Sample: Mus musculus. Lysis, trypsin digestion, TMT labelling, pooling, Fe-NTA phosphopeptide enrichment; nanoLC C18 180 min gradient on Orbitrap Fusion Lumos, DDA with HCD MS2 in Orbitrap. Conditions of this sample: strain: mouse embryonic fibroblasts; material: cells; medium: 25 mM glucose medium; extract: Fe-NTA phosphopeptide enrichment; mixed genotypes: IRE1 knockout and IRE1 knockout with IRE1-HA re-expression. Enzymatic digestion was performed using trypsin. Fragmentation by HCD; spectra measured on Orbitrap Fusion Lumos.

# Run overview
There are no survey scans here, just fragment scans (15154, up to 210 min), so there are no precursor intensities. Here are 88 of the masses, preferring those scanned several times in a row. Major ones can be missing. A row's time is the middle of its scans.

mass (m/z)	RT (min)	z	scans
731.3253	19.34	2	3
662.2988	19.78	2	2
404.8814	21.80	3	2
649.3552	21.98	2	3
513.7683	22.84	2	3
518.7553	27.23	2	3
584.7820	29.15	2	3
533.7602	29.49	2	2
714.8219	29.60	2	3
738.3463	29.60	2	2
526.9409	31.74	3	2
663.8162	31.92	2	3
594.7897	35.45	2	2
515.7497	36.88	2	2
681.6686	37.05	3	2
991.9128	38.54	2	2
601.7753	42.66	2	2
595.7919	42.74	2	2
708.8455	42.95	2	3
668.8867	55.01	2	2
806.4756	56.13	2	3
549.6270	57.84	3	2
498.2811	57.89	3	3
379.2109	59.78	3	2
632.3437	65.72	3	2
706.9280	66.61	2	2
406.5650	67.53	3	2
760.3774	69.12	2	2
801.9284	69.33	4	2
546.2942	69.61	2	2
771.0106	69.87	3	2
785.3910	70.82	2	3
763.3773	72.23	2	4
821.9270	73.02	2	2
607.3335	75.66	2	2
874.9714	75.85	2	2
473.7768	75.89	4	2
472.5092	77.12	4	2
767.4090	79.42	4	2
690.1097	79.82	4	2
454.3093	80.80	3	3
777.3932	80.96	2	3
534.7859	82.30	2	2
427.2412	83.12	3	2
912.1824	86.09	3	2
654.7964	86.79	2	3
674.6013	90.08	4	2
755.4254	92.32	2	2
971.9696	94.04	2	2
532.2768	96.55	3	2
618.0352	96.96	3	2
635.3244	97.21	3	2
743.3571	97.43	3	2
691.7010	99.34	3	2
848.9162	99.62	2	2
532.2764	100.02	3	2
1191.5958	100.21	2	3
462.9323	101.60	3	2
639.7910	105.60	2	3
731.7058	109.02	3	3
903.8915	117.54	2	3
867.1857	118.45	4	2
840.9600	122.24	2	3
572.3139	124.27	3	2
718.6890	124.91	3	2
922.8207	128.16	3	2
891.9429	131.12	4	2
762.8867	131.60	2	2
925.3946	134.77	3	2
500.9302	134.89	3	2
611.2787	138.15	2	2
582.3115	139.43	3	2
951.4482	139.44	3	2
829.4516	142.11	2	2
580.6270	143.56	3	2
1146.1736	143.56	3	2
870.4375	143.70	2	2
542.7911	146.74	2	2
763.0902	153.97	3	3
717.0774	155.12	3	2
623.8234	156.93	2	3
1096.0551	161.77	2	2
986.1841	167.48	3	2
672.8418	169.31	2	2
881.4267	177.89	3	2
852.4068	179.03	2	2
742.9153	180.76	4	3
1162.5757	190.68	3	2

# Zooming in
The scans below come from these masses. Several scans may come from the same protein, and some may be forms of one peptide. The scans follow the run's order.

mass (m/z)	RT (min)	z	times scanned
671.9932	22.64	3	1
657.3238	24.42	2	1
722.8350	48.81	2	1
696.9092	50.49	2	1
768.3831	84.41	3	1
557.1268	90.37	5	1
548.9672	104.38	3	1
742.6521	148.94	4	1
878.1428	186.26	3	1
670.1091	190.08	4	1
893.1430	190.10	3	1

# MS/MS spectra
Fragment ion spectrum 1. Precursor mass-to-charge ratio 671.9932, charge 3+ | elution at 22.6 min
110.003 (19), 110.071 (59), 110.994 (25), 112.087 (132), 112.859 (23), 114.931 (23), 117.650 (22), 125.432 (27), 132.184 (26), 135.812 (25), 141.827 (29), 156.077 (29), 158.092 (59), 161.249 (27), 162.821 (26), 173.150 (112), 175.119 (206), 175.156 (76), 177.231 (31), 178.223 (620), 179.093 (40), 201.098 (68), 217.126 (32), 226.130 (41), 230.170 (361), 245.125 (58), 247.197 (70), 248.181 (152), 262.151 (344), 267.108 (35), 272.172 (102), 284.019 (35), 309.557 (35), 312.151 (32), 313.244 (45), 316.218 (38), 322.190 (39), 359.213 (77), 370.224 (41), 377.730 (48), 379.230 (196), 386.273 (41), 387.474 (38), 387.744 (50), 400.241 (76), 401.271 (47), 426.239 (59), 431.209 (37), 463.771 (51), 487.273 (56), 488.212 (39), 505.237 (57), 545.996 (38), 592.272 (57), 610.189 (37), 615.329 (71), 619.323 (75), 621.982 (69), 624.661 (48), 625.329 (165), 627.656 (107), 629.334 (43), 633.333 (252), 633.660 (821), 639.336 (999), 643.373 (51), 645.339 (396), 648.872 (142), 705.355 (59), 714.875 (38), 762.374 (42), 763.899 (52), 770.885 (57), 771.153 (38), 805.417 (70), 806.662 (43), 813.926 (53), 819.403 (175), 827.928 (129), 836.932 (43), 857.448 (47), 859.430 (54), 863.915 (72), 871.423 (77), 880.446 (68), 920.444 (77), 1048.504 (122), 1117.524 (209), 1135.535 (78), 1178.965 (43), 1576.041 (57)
Ranked matches:
1. [+229.1629]-EQRRS[+79.9663]GATGGLSGGESR (prob. 0.98)
Protein: Centromere protein V (Cenpv, Q9CXS4)
Matched peaks: 112.087 [imm. R-NH3], 158.092 [y1-NH3], 175.119 [y1], 230.170 [whole tag], 245.125 [y2-NH3], 262.151 [y2], 322.190 [b3 2+], 359.213 [b1], 400.241 [b4 2+], 487.273 [b2], 488.212 [y5-NH3], 505.237 [y5], 592.272 [y6], 639.336 [precursor-H3PO4 3+], 643.373 [b3], 705.355 [y7], 762.374 [y8], 819.403 [y9], 827.928 [b15-H3PO4 2+], 920.444 [y10], 1048.504 [y12], 1117.524 [y13-H3PO4]

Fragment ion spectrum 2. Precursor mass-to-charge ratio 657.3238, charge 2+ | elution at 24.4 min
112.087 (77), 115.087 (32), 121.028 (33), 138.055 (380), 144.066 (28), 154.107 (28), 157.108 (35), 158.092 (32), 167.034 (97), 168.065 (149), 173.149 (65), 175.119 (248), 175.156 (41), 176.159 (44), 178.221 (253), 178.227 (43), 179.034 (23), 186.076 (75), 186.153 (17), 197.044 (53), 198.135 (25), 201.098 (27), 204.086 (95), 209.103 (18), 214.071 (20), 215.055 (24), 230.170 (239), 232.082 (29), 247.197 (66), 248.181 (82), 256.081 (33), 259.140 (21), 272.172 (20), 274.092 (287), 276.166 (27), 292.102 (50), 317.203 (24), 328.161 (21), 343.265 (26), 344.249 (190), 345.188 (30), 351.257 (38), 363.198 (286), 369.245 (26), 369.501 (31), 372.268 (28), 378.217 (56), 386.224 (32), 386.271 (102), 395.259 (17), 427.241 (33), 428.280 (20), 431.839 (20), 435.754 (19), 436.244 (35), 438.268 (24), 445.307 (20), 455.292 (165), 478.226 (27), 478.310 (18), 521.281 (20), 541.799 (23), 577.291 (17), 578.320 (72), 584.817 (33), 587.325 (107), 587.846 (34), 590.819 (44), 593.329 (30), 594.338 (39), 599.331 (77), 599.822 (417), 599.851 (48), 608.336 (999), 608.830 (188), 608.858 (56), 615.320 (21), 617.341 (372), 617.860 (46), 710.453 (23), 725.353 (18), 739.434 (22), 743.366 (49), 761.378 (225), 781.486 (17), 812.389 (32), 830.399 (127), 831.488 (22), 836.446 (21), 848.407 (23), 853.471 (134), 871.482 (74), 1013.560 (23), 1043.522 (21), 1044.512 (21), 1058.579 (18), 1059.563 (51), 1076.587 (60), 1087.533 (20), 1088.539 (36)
Ranked matches:
1. [+229.1629]-RS[+79.9663]PSVDSTR (prob. 0.99)
Protein: Splicing regulator ARVCF (Arvcf, P98203)
Matched peaks: 112.087 [imm. R-NH3], 157.108 [y1-H2O], 158.092 [y1-NH3], 175.119 [y1], 230.170 [whole tag], 259.140 [y2-NH3], 276.166 [y2], 345.188 [y3-H2O], 363.198 [y3], 386.271 [b1], 427.241 [b6-H3PO4 2+], 455.292 [b2-H3PO4], 478.226 [y4], 521.281 [b8-H3PO4 2+], 577.291 [y5], 608.336 [precursor-H3PO4 2+], 743.366 [y7-H2O], 761.378 [y7], 830.399 [y8-H3PO4], 853.471 [b6-H3PO4]

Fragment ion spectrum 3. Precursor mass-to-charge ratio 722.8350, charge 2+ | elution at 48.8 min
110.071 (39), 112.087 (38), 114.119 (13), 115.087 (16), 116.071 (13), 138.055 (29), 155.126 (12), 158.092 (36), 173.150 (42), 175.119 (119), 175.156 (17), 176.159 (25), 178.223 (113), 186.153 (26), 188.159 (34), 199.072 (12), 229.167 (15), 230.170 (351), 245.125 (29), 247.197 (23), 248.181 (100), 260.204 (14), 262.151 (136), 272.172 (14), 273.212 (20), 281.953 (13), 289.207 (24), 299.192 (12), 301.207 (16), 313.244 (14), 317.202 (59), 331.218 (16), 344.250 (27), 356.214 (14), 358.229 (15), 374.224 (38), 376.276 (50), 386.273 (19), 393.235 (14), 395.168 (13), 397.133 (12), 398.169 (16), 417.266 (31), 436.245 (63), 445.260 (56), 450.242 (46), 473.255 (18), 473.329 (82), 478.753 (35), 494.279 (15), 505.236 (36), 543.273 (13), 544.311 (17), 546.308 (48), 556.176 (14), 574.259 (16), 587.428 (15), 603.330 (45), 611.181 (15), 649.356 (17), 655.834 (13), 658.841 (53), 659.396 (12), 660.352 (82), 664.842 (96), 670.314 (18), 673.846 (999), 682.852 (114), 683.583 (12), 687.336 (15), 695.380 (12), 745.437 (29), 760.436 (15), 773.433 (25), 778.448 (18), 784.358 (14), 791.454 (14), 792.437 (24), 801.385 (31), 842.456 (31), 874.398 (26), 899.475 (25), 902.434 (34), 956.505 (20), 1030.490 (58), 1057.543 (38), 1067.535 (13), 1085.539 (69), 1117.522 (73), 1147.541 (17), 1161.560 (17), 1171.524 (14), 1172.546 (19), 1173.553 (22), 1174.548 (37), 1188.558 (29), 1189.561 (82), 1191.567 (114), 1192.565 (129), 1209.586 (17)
Compared with scan 1, this peptide measures about 569.30 Da lighter. Shared peaks include scan 1's y1, y2 and y5.
Ranked matches:
1. [+229.1629]-SGATGGLS[+79.9663]GGESR (prob. 0.99)
Protein: Centromere protein V (Cenpv, Q9CXS4)
Matched peaks: 112.087 [imm. R-NH3], 158.092 [y1-NH3], 175.119 [y1], 230.170 [whole tag], 245.125 [y2-NH3], 262.151 [y2], 289.207 [a1], 317.202 [b1], 356.214 [b2-H2O], 374.224 [b2], 417.266 [a3], 445.260 [b3], 505.236 [y5], 546.308 [b4], 574.259 [y6-H3PO4], 603.330 [b5], 660.352 [b6], 673.846 [precursor-H3PO4 2+], 687.336 [y7-H3PO4], 745.437 [a7], 773.433 [b7], 801.385 [y9-H3PO4], 842.456 [b8-H3PO4], 899.475 [b9-H3PO4], 902.434 [y10-H3PO4], 956.505 [b10-H3PO4], 1030.490 [y12-H3PO4], 1085.539 [b11-H3PO4]

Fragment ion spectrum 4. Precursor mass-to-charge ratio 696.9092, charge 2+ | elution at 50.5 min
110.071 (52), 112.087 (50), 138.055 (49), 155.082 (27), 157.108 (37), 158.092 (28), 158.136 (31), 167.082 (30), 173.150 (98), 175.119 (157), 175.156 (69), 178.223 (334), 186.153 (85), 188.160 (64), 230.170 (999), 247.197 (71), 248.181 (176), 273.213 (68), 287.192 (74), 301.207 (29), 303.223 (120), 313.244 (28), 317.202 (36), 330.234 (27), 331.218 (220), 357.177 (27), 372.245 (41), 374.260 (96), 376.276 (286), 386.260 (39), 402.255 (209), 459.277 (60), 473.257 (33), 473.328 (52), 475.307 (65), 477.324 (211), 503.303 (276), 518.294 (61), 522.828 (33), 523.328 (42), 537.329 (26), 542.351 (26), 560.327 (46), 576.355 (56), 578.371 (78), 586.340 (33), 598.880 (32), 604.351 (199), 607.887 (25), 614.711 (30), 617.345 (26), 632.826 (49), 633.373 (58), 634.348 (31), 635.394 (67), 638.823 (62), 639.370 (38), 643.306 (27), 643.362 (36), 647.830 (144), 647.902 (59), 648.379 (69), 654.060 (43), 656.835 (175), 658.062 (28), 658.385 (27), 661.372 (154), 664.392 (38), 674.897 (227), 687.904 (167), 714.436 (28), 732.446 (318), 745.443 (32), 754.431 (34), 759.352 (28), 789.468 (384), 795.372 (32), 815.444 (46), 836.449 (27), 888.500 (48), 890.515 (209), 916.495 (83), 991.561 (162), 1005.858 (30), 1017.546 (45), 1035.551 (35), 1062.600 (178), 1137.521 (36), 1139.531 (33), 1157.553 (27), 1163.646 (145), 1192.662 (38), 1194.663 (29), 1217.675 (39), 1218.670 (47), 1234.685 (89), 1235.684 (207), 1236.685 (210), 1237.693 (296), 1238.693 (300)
Ranked matches:
1. [+229.1629]-TATTGPGTTK[+229.1629] (prob. 0.99)
Protein: a variant or close relative of Microtubule-associated protein 1B (Map1b, P14873)
Matched peaks: 230.170 [whole tag], 303.223 [a1], 331.218 [b1], 357.177 [int TTGP], 374.260 [a2], 376.276 [y1], 402.255 [b2], 475.307 [a3], 477.324 [y2], 503.303 [b3], 576.355 [a4], 578.371 [y3], 586.340 [b4-H2O], 604.351 [b4], 633.373 [a5], 635.394 [y4], 643.362 [b5-H2O], 661.372 [b5], 687.904 [precursor-H2O 2+], 714.436 [y5-H2O], 732.446 [y5], 789.468 [y6], 815.444 [b7], 888.500 [a8], 890.515 [y7], 916.495 [b8], 991.561 [y8], 1017.546 [b9], 1062.600 [y9]

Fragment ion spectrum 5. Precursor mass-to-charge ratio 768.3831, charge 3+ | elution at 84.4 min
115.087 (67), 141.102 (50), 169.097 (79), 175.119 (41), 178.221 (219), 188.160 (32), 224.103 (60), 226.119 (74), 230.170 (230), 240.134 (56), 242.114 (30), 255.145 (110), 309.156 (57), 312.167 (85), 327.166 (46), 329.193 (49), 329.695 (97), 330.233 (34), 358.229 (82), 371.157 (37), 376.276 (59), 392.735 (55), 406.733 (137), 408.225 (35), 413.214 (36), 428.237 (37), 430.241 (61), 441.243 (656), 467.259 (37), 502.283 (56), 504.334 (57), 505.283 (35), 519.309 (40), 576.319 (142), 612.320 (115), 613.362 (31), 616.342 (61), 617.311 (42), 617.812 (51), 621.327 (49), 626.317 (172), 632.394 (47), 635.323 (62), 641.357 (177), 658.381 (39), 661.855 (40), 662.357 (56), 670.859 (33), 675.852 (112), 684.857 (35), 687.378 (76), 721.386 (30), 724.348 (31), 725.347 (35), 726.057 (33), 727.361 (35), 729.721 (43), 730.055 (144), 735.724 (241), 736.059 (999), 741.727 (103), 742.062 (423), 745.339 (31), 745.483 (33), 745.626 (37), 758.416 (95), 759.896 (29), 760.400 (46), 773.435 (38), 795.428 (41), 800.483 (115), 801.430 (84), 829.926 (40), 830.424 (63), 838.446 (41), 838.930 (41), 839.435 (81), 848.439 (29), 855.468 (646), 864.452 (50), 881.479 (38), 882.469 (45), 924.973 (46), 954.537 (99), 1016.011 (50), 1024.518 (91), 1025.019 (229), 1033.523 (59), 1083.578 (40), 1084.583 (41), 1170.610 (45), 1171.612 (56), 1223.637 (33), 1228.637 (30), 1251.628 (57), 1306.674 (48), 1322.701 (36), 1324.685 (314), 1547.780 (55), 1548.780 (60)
Ranked matches:
1. [+229.1629]-QGSRPGS[+79.9663]PGSEVPAASVTGPR (prob. 0.99)
Protein: WD repeat-containing protein 90 (Wdr90, Q6ZPG2)
Matched peaks: 141.102 [int PA-CO], 169.097 [int PA], 175.119 [y1], 224.103 [int PGS-H2O], 230.170 [whole tag], 240.134 [int PAA], 242.114 [int PGS], 255.145 [y2-NH3], 312.167 [y3-NH3], 327.166 [int PAAS], 329.193 [y3], 329.695 [b4 2+], 330.233 [a1], 358.229 [b1], 371.157 [int PGSE], 406.733 [b6 2+], 413.214 [y4-NH3], 428.237 [y9 2+], 430.241 [y4], 441.243 [b7-H3PO4 2+], 502.283 [b3], 616.342 [y6], 626.317 [b11-H3PO4 2+], 641.357 [b4-NH3], 658.381 [b4], 675.852 [b12-H3PO4 2+], 687.378 [y7], 735.724 [precursor-H3PO4 3+], 758.416 [y8], 759.896 [b14-H3PO4 2+], 760.400 [b14-H3PO4 2+ 13C], 795.428 [b6-NH3], 838.446 [y9-NH3], 838.930 [b16-H3PO4 2+], 839.435 [b16-H3PO4 2+ 13C], 855.468 [y9], 881.479 [b7-H3PO4], 954.537 [y10], 1083.578 [y11], 1084.583 [y11 13C], 1170.610 [y12], 1171.612 [y12 13C], 1251.628 [b11-H3PO4], 1306.674 [y14-H2O], 1324.685 [y14], 1547.780 [y17-H3PO4], 1548.780 [y17-H3PO4 13C]

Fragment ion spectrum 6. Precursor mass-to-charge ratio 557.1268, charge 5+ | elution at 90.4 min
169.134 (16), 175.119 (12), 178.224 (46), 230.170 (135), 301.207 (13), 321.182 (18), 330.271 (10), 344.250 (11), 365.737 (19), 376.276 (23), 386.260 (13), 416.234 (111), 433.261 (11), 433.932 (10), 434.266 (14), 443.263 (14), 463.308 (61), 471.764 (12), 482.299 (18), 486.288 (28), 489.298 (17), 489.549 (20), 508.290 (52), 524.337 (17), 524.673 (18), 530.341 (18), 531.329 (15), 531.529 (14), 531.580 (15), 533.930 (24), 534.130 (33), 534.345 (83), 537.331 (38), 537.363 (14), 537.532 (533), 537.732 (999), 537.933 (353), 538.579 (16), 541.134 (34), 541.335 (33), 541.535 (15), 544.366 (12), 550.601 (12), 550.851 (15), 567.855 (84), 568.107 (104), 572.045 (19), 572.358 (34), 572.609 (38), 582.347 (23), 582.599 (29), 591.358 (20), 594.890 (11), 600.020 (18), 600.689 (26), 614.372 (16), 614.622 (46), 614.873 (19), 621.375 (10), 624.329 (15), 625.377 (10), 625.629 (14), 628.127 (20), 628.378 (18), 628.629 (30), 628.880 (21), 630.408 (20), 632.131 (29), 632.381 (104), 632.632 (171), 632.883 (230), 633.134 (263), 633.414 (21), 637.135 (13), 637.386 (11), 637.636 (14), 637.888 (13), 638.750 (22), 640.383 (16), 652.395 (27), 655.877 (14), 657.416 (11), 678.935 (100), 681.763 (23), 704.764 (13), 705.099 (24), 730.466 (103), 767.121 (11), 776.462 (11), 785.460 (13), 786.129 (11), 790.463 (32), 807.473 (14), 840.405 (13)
Ranked matches:
1. [+229.1629]-ADS[+79.9663]RESLK[+229.1629]PATK[+229.1629]PVASK[+229.1629] (prob. 0.70)
2. [+229.1629]-ADSRES[+79.9663]LK[+229.1629]PATK[+229.1629]PVASK[+229.1629] (prob. 0.25)
The fragments leave the site open.
Protein: Microtubule-associated protein 1B (Map1b, P14873)
Matched peaks for the leading candidate: 230.170 [whole tag], 301.207 [b1], 321.182 [b4-H3PO4 2+], 365.737 [y5 2+], 376.276 [y1], 416.234 [b2], 463.308 [y2], 534.345 [y3], 537.532 [precursor-H3PO4 5+], 537.732 [precursor-H3PO4 5+ 13C], 537.933 [precursor-H3PO4 5+ 13C2], 544.366 [y6 2+], 572.045 [y10 3+], 594.890 [y7 2+], 630.408 [y8 2+], 633.414 [y4], 638.750 [y12 3+], 678.935 [y9 2+], 681.763 [y13 3+], 730.466 [y5]

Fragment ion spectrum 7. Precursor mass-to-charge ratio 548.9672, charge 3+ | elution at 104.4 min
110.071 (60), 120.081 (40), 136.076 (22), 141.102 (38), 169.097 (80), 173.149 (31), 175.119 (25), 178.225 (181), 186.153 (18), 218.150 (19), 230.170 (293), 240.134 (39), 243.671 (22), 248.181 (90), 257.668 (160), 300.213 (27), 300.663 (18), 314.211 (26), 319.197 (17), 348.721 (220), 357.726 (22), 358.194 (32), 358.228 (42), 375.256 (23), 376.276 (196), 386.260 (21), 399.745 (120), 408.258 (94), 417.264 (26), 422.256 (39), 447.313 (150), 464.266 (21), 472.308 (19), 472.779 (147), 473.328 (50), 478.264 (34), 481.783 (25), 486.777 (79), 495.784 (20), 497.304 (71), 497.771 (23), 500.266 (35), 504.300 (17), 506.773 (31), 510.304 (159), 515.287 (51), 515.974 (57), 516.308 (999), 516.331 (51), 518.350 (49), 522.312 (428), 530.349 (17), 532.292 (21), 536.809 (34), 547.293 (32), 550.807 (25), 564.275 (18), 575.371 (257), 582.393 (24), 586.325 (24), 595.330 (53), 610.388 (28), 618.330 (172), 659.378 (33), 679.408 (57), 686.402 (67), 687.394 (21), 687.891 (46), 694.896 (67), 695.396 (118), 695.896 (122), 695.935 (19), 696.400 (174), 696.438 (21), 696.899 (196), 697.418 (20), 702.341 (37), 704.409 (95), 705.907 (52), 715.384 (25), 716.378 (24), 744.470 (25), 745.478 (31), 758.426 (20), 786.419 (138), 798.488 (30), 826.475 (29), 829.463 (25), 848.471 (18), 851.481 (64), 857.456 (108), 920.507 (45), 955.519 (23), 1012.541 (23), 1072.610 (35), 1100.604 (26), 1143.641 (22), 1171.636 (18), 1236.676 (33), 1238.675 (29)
Ranked matches:
1. [+229.1629]-QRLS[+79.9663]FEGAAK[+229.1629] (prob. 0.99)
Protein: Centromere protein V (Cenpv, Q9CXS4)
Matched peaks: 120.081 [imm. F], 230.170 [whole tag], 257.668 [b2 2+], 314.211 [b3 2+], 348.721 [b4-H3PO4 2+], 358.228 [b1], 376.276 [y1], 422.256 [b5-H3PO4 2+], 447.313 [y2], 486.777 [b6-H3PO4 2+], 497.304 [b2-NH3], 515.287 [b7-H3PO4 2+], 516.308 [precursor-H3PO4 3+], 518.350 [y3], 550.807 [b8-H3PO4 2+], 564.275 [b7 2+], 575.371 [y4], 586.325 [b9-H3PO4 2+], 610.388 [b3-NH3], 686.402 [y5-H2O], 687.394 [y5-NH3], 696.438 [b4-H3PO4], 704.409 [y5], 851.481 [y6], 920.507 [y7-H3PO4], 1100.604 [b8-H3PO4], 1171.636 [b9-H3PO4]

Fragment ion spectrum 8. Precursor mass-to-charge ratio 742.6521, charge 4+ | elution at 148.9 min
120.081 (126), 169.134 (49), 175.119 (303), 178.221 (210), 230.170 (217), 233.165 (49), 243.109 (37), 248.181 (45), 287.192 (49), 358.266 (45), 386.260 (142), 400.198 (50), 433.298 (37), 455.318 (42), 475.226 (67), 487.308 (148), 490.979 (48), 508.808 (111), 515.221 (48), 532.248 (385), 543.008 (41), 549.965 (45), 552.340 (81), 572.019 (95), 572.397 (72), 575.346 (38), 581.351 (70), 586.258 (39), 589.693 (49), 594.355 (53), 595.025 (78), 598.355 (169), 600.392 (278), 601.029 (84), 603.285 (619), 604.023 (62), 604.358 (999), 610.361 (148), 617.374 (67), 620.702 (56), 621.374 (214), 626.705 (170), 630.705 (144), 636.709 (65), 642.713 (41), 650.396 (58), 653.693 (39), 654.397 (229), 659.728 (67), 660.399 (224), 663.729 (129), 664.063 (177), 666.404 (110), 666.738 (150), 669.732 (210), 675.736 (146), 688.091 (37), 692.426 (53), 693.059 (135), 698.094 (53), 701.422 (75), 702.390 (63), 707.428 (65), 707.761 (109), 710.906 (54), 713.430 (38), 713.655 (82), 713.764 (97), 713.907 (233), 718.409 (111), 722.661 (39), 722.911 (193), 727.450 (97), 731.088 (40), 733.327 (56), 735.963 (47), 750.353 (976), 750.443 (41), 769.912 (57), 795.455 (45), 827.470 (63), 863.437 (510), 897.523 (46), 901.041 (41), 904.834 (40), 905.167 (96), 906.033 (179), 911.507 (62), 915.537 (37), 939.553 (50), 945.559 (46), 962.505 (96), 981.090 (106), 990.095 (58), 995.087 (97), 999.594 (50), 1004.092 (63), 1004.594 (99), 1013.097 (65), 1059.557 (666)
Ranked matches:
1. [+229.1629]-GVTIPYRPK[+229.1629]PSSS[+79.9663]PVIFAGGQDR (prob. 0.45)
2. [+229.1629]-GVTIPYRPK[+229.1629]PSS[+79.9663]SPVIFAGGQDR (prob. 0.30)
3. [+229.1629]-GVTIPYRPK[+229.1629]PS[+79.9663]SSPVIFAGGQDR (prob. 0.25)
The fragments leave the site open.
Protein: Poly(rC)-binding protein 2 (Pcbp2, Q61990)
Matched peaks for the leading candidate: 120.081 [imm. F], 175.119 [y1], 230.170 [whole tag], 243.109 [int GGQ], 287.192 [b1], 358.266 [a2], 386.260 [b2], 400.198 [y3-H2O], 455.318 [int PK[+229.1629]], 475.226 [y4], 487.308 [b3], 490.979 [b9 3+], 508.808 [b7 2+], 515.221 [y5-NH3], 532.248 [y5], 552.340 [b11 3+], 572.397 [a4], 581.351 [b12 3+], 586.258 [y6-NH3], 600.392 [b4], 603.285 [y6], 702.390 [b15 3+], 727.450 [b9-NH3 2+], 733.327 [y7-NH3], 735.963 [b9 2+], 750.353 [y7], 863.437 [y8], 906.033 [b13-H3PO4 2+], 962.505 [y9], 1004.092 [b15-H3PO4 2+], 1004.594 [b15-H3PO4 2+ 13C], 1059.557 [y10]

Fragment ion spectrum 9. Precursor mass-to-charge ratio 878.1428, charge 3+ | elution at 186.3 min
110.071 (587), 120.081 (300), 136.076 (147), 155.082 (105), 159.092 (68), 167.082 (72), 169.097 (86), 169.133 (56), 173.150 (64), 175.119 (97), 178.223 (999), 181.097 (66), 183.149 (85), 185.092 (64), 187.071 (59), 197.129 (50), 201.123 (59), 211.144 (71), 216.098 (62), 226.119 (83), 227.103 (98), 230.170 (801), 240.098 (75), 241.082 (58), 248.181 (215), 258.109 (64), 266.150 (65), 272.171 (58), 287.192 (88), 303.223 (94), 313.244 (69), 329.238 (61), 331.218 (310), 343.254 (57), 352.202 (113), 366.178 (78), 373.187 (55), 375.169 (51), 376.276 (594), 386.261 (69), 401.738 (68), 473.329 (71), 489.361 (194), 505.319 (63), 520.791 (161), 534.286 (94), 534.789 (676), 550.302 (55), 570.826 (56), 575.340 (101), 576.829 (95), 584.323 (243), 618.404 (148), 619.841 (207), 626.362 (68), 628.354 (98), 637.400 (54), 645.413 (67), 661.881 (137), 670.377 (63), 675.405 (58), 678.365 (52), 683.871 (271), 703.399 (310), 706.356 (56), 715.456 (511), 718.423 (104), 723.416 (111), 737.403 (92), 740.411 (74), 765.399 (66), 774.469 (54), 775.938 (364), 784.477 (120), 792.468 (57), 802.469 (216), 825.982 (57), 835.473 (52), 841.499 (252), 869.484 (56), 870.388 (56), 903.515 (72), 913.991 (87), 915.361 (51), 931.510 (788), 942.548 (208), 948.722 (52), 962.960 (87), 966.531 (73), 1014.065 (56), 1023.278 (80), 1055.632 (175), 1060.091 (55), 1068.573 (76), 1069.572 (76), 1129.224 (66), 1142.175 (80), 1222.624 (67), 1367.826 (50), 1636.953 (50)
Ranked matches:
1. [+229.1629]-TPFQVEHVAQLLTGS[+79.9663]PELK[+229.1629] (prob. 0.99)
Protein: m7GpppX diphosphatase (Dcps, Q9DAR7)
Matched peaks: 110.071 [imm. H], 120.081 [imm. F], 227.103 [int PE], 230.170 [whole tag], 303.223 [a1], 331.218 [b1], 366.178 [int VEH], 373.187 [int PFQ], 376.276 [y1], 489.361 [y2], 534.789 [b7 2+], 575.340 [b3], 584.323 [b8 2+], 618.404 [y3], 619.841 [b9 2+], 675.405 [a4], 683.871 [b10 2+], 703.399 [b4], 715.456 [y4], 740.411 [b11 2+], 774.469 [a5], 784.477 [y5-H3PO4], 802.469 [b5], 841.499 [y6-H3PO4], 903.515 [a6], 931.510 [b6], 942.548 [y7-H3PO4], 1055.632 [y8-H3PO4], 1068.573 [b7], 1069.572 [b7 13C]

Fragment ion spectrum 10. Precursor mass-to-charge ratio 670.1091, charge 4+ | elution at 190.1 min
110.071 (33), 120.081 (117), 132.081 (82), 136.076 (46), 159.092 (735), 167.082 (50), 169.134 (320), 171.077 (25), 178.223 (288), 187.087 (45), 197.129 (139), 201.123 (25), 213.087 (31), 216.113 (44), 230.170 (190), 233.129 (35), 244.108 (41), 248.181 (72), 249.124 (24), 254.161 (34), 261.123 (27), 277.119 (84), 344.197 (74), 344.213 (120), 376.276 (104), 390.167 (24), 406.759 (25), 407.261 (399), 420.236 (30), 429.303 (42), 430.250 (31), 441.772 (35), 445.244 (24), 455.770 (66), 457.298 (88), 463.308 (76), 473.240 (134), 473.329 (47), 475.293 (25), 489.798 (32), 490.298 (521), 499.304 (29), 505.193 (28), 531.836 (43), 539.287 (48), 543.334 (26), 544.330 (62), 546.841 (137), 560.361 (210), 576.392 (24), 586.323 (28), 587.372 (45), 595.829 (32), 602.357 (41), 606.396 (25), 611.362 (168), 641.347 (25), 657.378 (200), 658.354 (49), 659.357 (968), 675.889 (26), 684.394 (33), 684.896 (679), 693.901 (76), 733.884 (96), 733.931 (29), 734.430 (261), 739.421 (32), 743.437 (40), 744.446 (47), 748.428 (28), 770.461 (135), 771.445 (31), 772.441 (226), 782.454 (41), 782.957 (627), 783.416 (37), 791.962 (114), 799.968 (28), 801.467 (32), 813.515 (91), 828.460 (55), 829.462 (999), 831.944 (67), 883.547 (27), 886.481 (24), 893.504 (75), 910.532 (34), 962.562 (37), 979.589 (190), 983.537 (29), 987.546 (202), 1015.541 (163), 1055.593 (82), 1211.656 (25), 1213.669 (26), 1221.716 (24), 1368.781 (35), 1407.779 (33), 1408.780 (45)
Ranked matches:
1. [+229.1629]-NLSDIGWPVFEIPS[+79.9663]PRPSK[+229.1629] (prob. 0.99)
Protein: Mitogen-activated protein kinase kinase kinase 4 (Map3k4, O08648)
Matched peaks: 120.081 [imm. F], 159.092 [imm. W], 169.134 [int PV-CO], 197.129 [int PV], 201.123 [int LS], 216.113 [int GW-CO], 230.170 [whole tag], 244.108 [int GW], 249.124 [int FE-CO], 254.161 [int PR], 277.119 [int FE], 344.197 [int PVF], 344.213 [b1], 376.276 [y1], 407.261 [y5 2+], 429.303 [a2], 441.772 [y6-H3PO4 2+], 457.298 [b2], 463.308 [y2], 473.240 [int PVFE], 490.298 [y7-H3PO4 2+], 539.287 [y7 2+], 543.334 [y3-NH3], 544.330 [b3], 546.841 [y8-H3PO4 2+], 560.361 [y3], 586.323 [int PVFEI], 595.829 [y8 2+], 611.362 [y9-H3PO4 2+], 641.347 [b4-H2O], 659.357 [b4], 684.896 [y10-H3PO4 2+], 733.884 [y10 2+], 734.430 [y11-H3PO4 2+], 744.446 [a5], 772.441 [b5], 782.957 [y12-H3PO4 2+], 783.416 [y11 2+], 801.467 [a6], 813.515 [y5], 829.462 [b6], 831.944 [y12 2+], 979.589 [y7-H3PO4], 987.546 [a7], 1015.541 [b7], 1211.656 [b9], 1221.716 [y9-H3PO4], 1368.781 [y10-H3PO4]

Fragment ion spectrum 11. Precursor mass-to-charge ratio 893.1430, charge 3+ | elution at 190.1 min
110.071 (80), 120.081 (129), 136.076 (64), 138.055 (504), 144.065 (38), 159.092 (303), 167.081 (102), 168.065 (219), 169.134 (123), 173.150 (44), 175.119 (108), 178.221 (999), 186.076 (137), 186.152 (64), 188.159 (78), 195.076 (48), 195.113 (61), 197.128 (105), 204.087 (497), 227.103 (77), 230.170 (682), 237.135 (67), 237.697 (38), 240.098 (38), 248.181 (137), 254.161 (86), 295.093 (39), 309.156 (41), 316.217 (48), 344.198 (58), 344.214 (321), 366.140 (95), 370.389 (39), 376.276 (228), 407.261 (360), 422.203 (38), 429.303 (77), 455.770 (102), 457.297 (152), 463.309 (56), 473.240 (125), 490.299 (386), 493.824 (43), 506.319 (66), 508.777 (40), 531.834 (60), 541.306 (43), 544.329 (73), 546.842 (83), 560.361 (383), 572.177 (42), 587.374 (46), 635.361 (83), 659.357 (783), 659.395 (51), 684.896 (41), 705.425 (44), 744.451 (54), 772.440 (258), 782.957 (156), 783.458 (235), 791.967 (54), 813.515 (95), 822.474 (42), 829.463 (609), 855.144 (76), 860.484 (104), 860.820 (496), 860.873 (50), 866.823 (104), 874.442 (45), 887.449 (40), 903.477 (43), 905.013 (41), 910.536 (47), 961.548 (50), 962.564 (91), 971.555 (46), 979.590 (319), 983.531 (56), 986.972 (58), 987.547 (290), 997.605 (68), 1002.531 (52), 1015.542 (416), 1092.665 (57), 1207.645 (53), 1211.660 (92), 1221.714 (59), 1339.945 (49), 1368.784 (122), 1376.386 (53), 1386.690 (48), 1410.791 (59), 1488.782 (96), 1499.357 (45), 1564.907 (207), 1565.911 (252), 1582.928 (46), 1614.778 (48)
Same neutral mass as scan 10, at another charge and at about the same time. The peaks in common include scan 10's b6, b7, b9, y1, y2, y3, y5 and y5 2+.
Ranked matches:
1. [+229.1629]-NLSDIGWPVFEIPS[+79.9663]PRPSK[+229.1629] (prob. 0.99)
Protein: Mitogen-activated protein kinase kinase kinase 4 (Map3k4, O08648)
Matched peaks: 120.081 [imm. F], 159.092 [imm. W], 169.134 [int PV-CO], 197.128 [int PV], 230.170 [whole tag], 254.161 [int PR], 316.217 [a1], 344.198 [int PVF], 344.214 [b1], 376.276 [y1], 407.261 [y5 2+], 429.303 [a2], 457.297 [b2], 463.309 [y2], 473.240 [int PVFE], 490.299 [y7-H3PO4 2+], 544.329 [b3], 546.842 [y8-H3PO4 2+], 560.361 [y3], 659.357 [b4], 684.896 [y10-H3PO4 2+], 744.451 [a5], 772.440 [b5], 782.957 [y12-H3PO4 2+], 783.458 [y12-H3PO4 2+ 13C], 813.515 [y5], 829.463 [b6], 860.484 [precursor-H3PO4 3+], 979.590 [y7-H3PO4], 987.547 [a7], 1015.542 [b7], 1092.665 [y8-H3PO4], 1211.660 [b9], 1221.714 [y9-H3PO4], 1368.784 [y10-H3PO4], 1564.907 [y12-H3PO4], 1565.911 [y12-H3PO4 13C]

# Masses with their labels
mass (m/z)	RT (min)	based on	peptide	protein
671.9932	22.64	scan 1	[+229.1629]-EQRRS[+79.9663]GATGGLSGGESR	Cenpv
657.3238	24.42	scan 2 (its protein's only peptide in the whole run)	[+229.1629]-RS[+79.9663]PSVDSTR	Arvcf (rests on one peptide)
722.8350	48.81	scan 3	[+229.1629]-SGATGGLS[+79.9663]GGESR	Cenpv
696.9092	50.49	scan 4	[+229.1629]-TATTGPGTTK[+229.1629]	a variant or close relative of Map1b
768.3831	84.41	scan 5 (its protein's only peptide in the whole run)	[+229.1629]-QGSRPGS[+79.9663]PGSEVPAASVTGPR	Wdr90 (rests on one peptide)
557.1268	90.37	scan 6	[+229.1629]-ADS[+79.9663]RESLK[+229.1629]PATK[+229.1629]PVASK[+229.1629] (site uncertain)	Map1b
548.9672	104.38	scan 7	[+229.1629]-QRLS[+79.9663]FEGAAK[+229.1629]	Cenpv
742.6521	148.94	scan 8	[+229.1629]-GVTIPYRPK[+229.1629]PSSS[+79.9663]PVIFAGGQDR (site uncertain)	Pcbp2
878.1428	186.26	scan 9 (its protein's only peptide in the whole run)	[+229.1629]-TPFQVEHVAQLLTGS[+79.9663]PELK[+229.1629]	Dcps (rests on one peptide)
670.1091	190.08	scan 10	[+229.1629]-NLSDIGWPVFEIPS[+79.9663]PRPSK[+229.1629]	Map3k4
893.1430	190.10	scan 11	[+229.1629]-NLSDIGWPVFEIPS[+79.9663]PRPSK[+229.1629]	Map3k4

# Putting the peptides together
- Scans 1, 3 and 7: 3 peptides of Centromere protein V (Cenpv, Q9CXS4). These scans cover residues 14-30 and 102-111 of its 252 residues.
- Scans 4 and 6: 2 peptides of Microtubule-associated protein 1B (Map1b, P14873) or of its close relatives.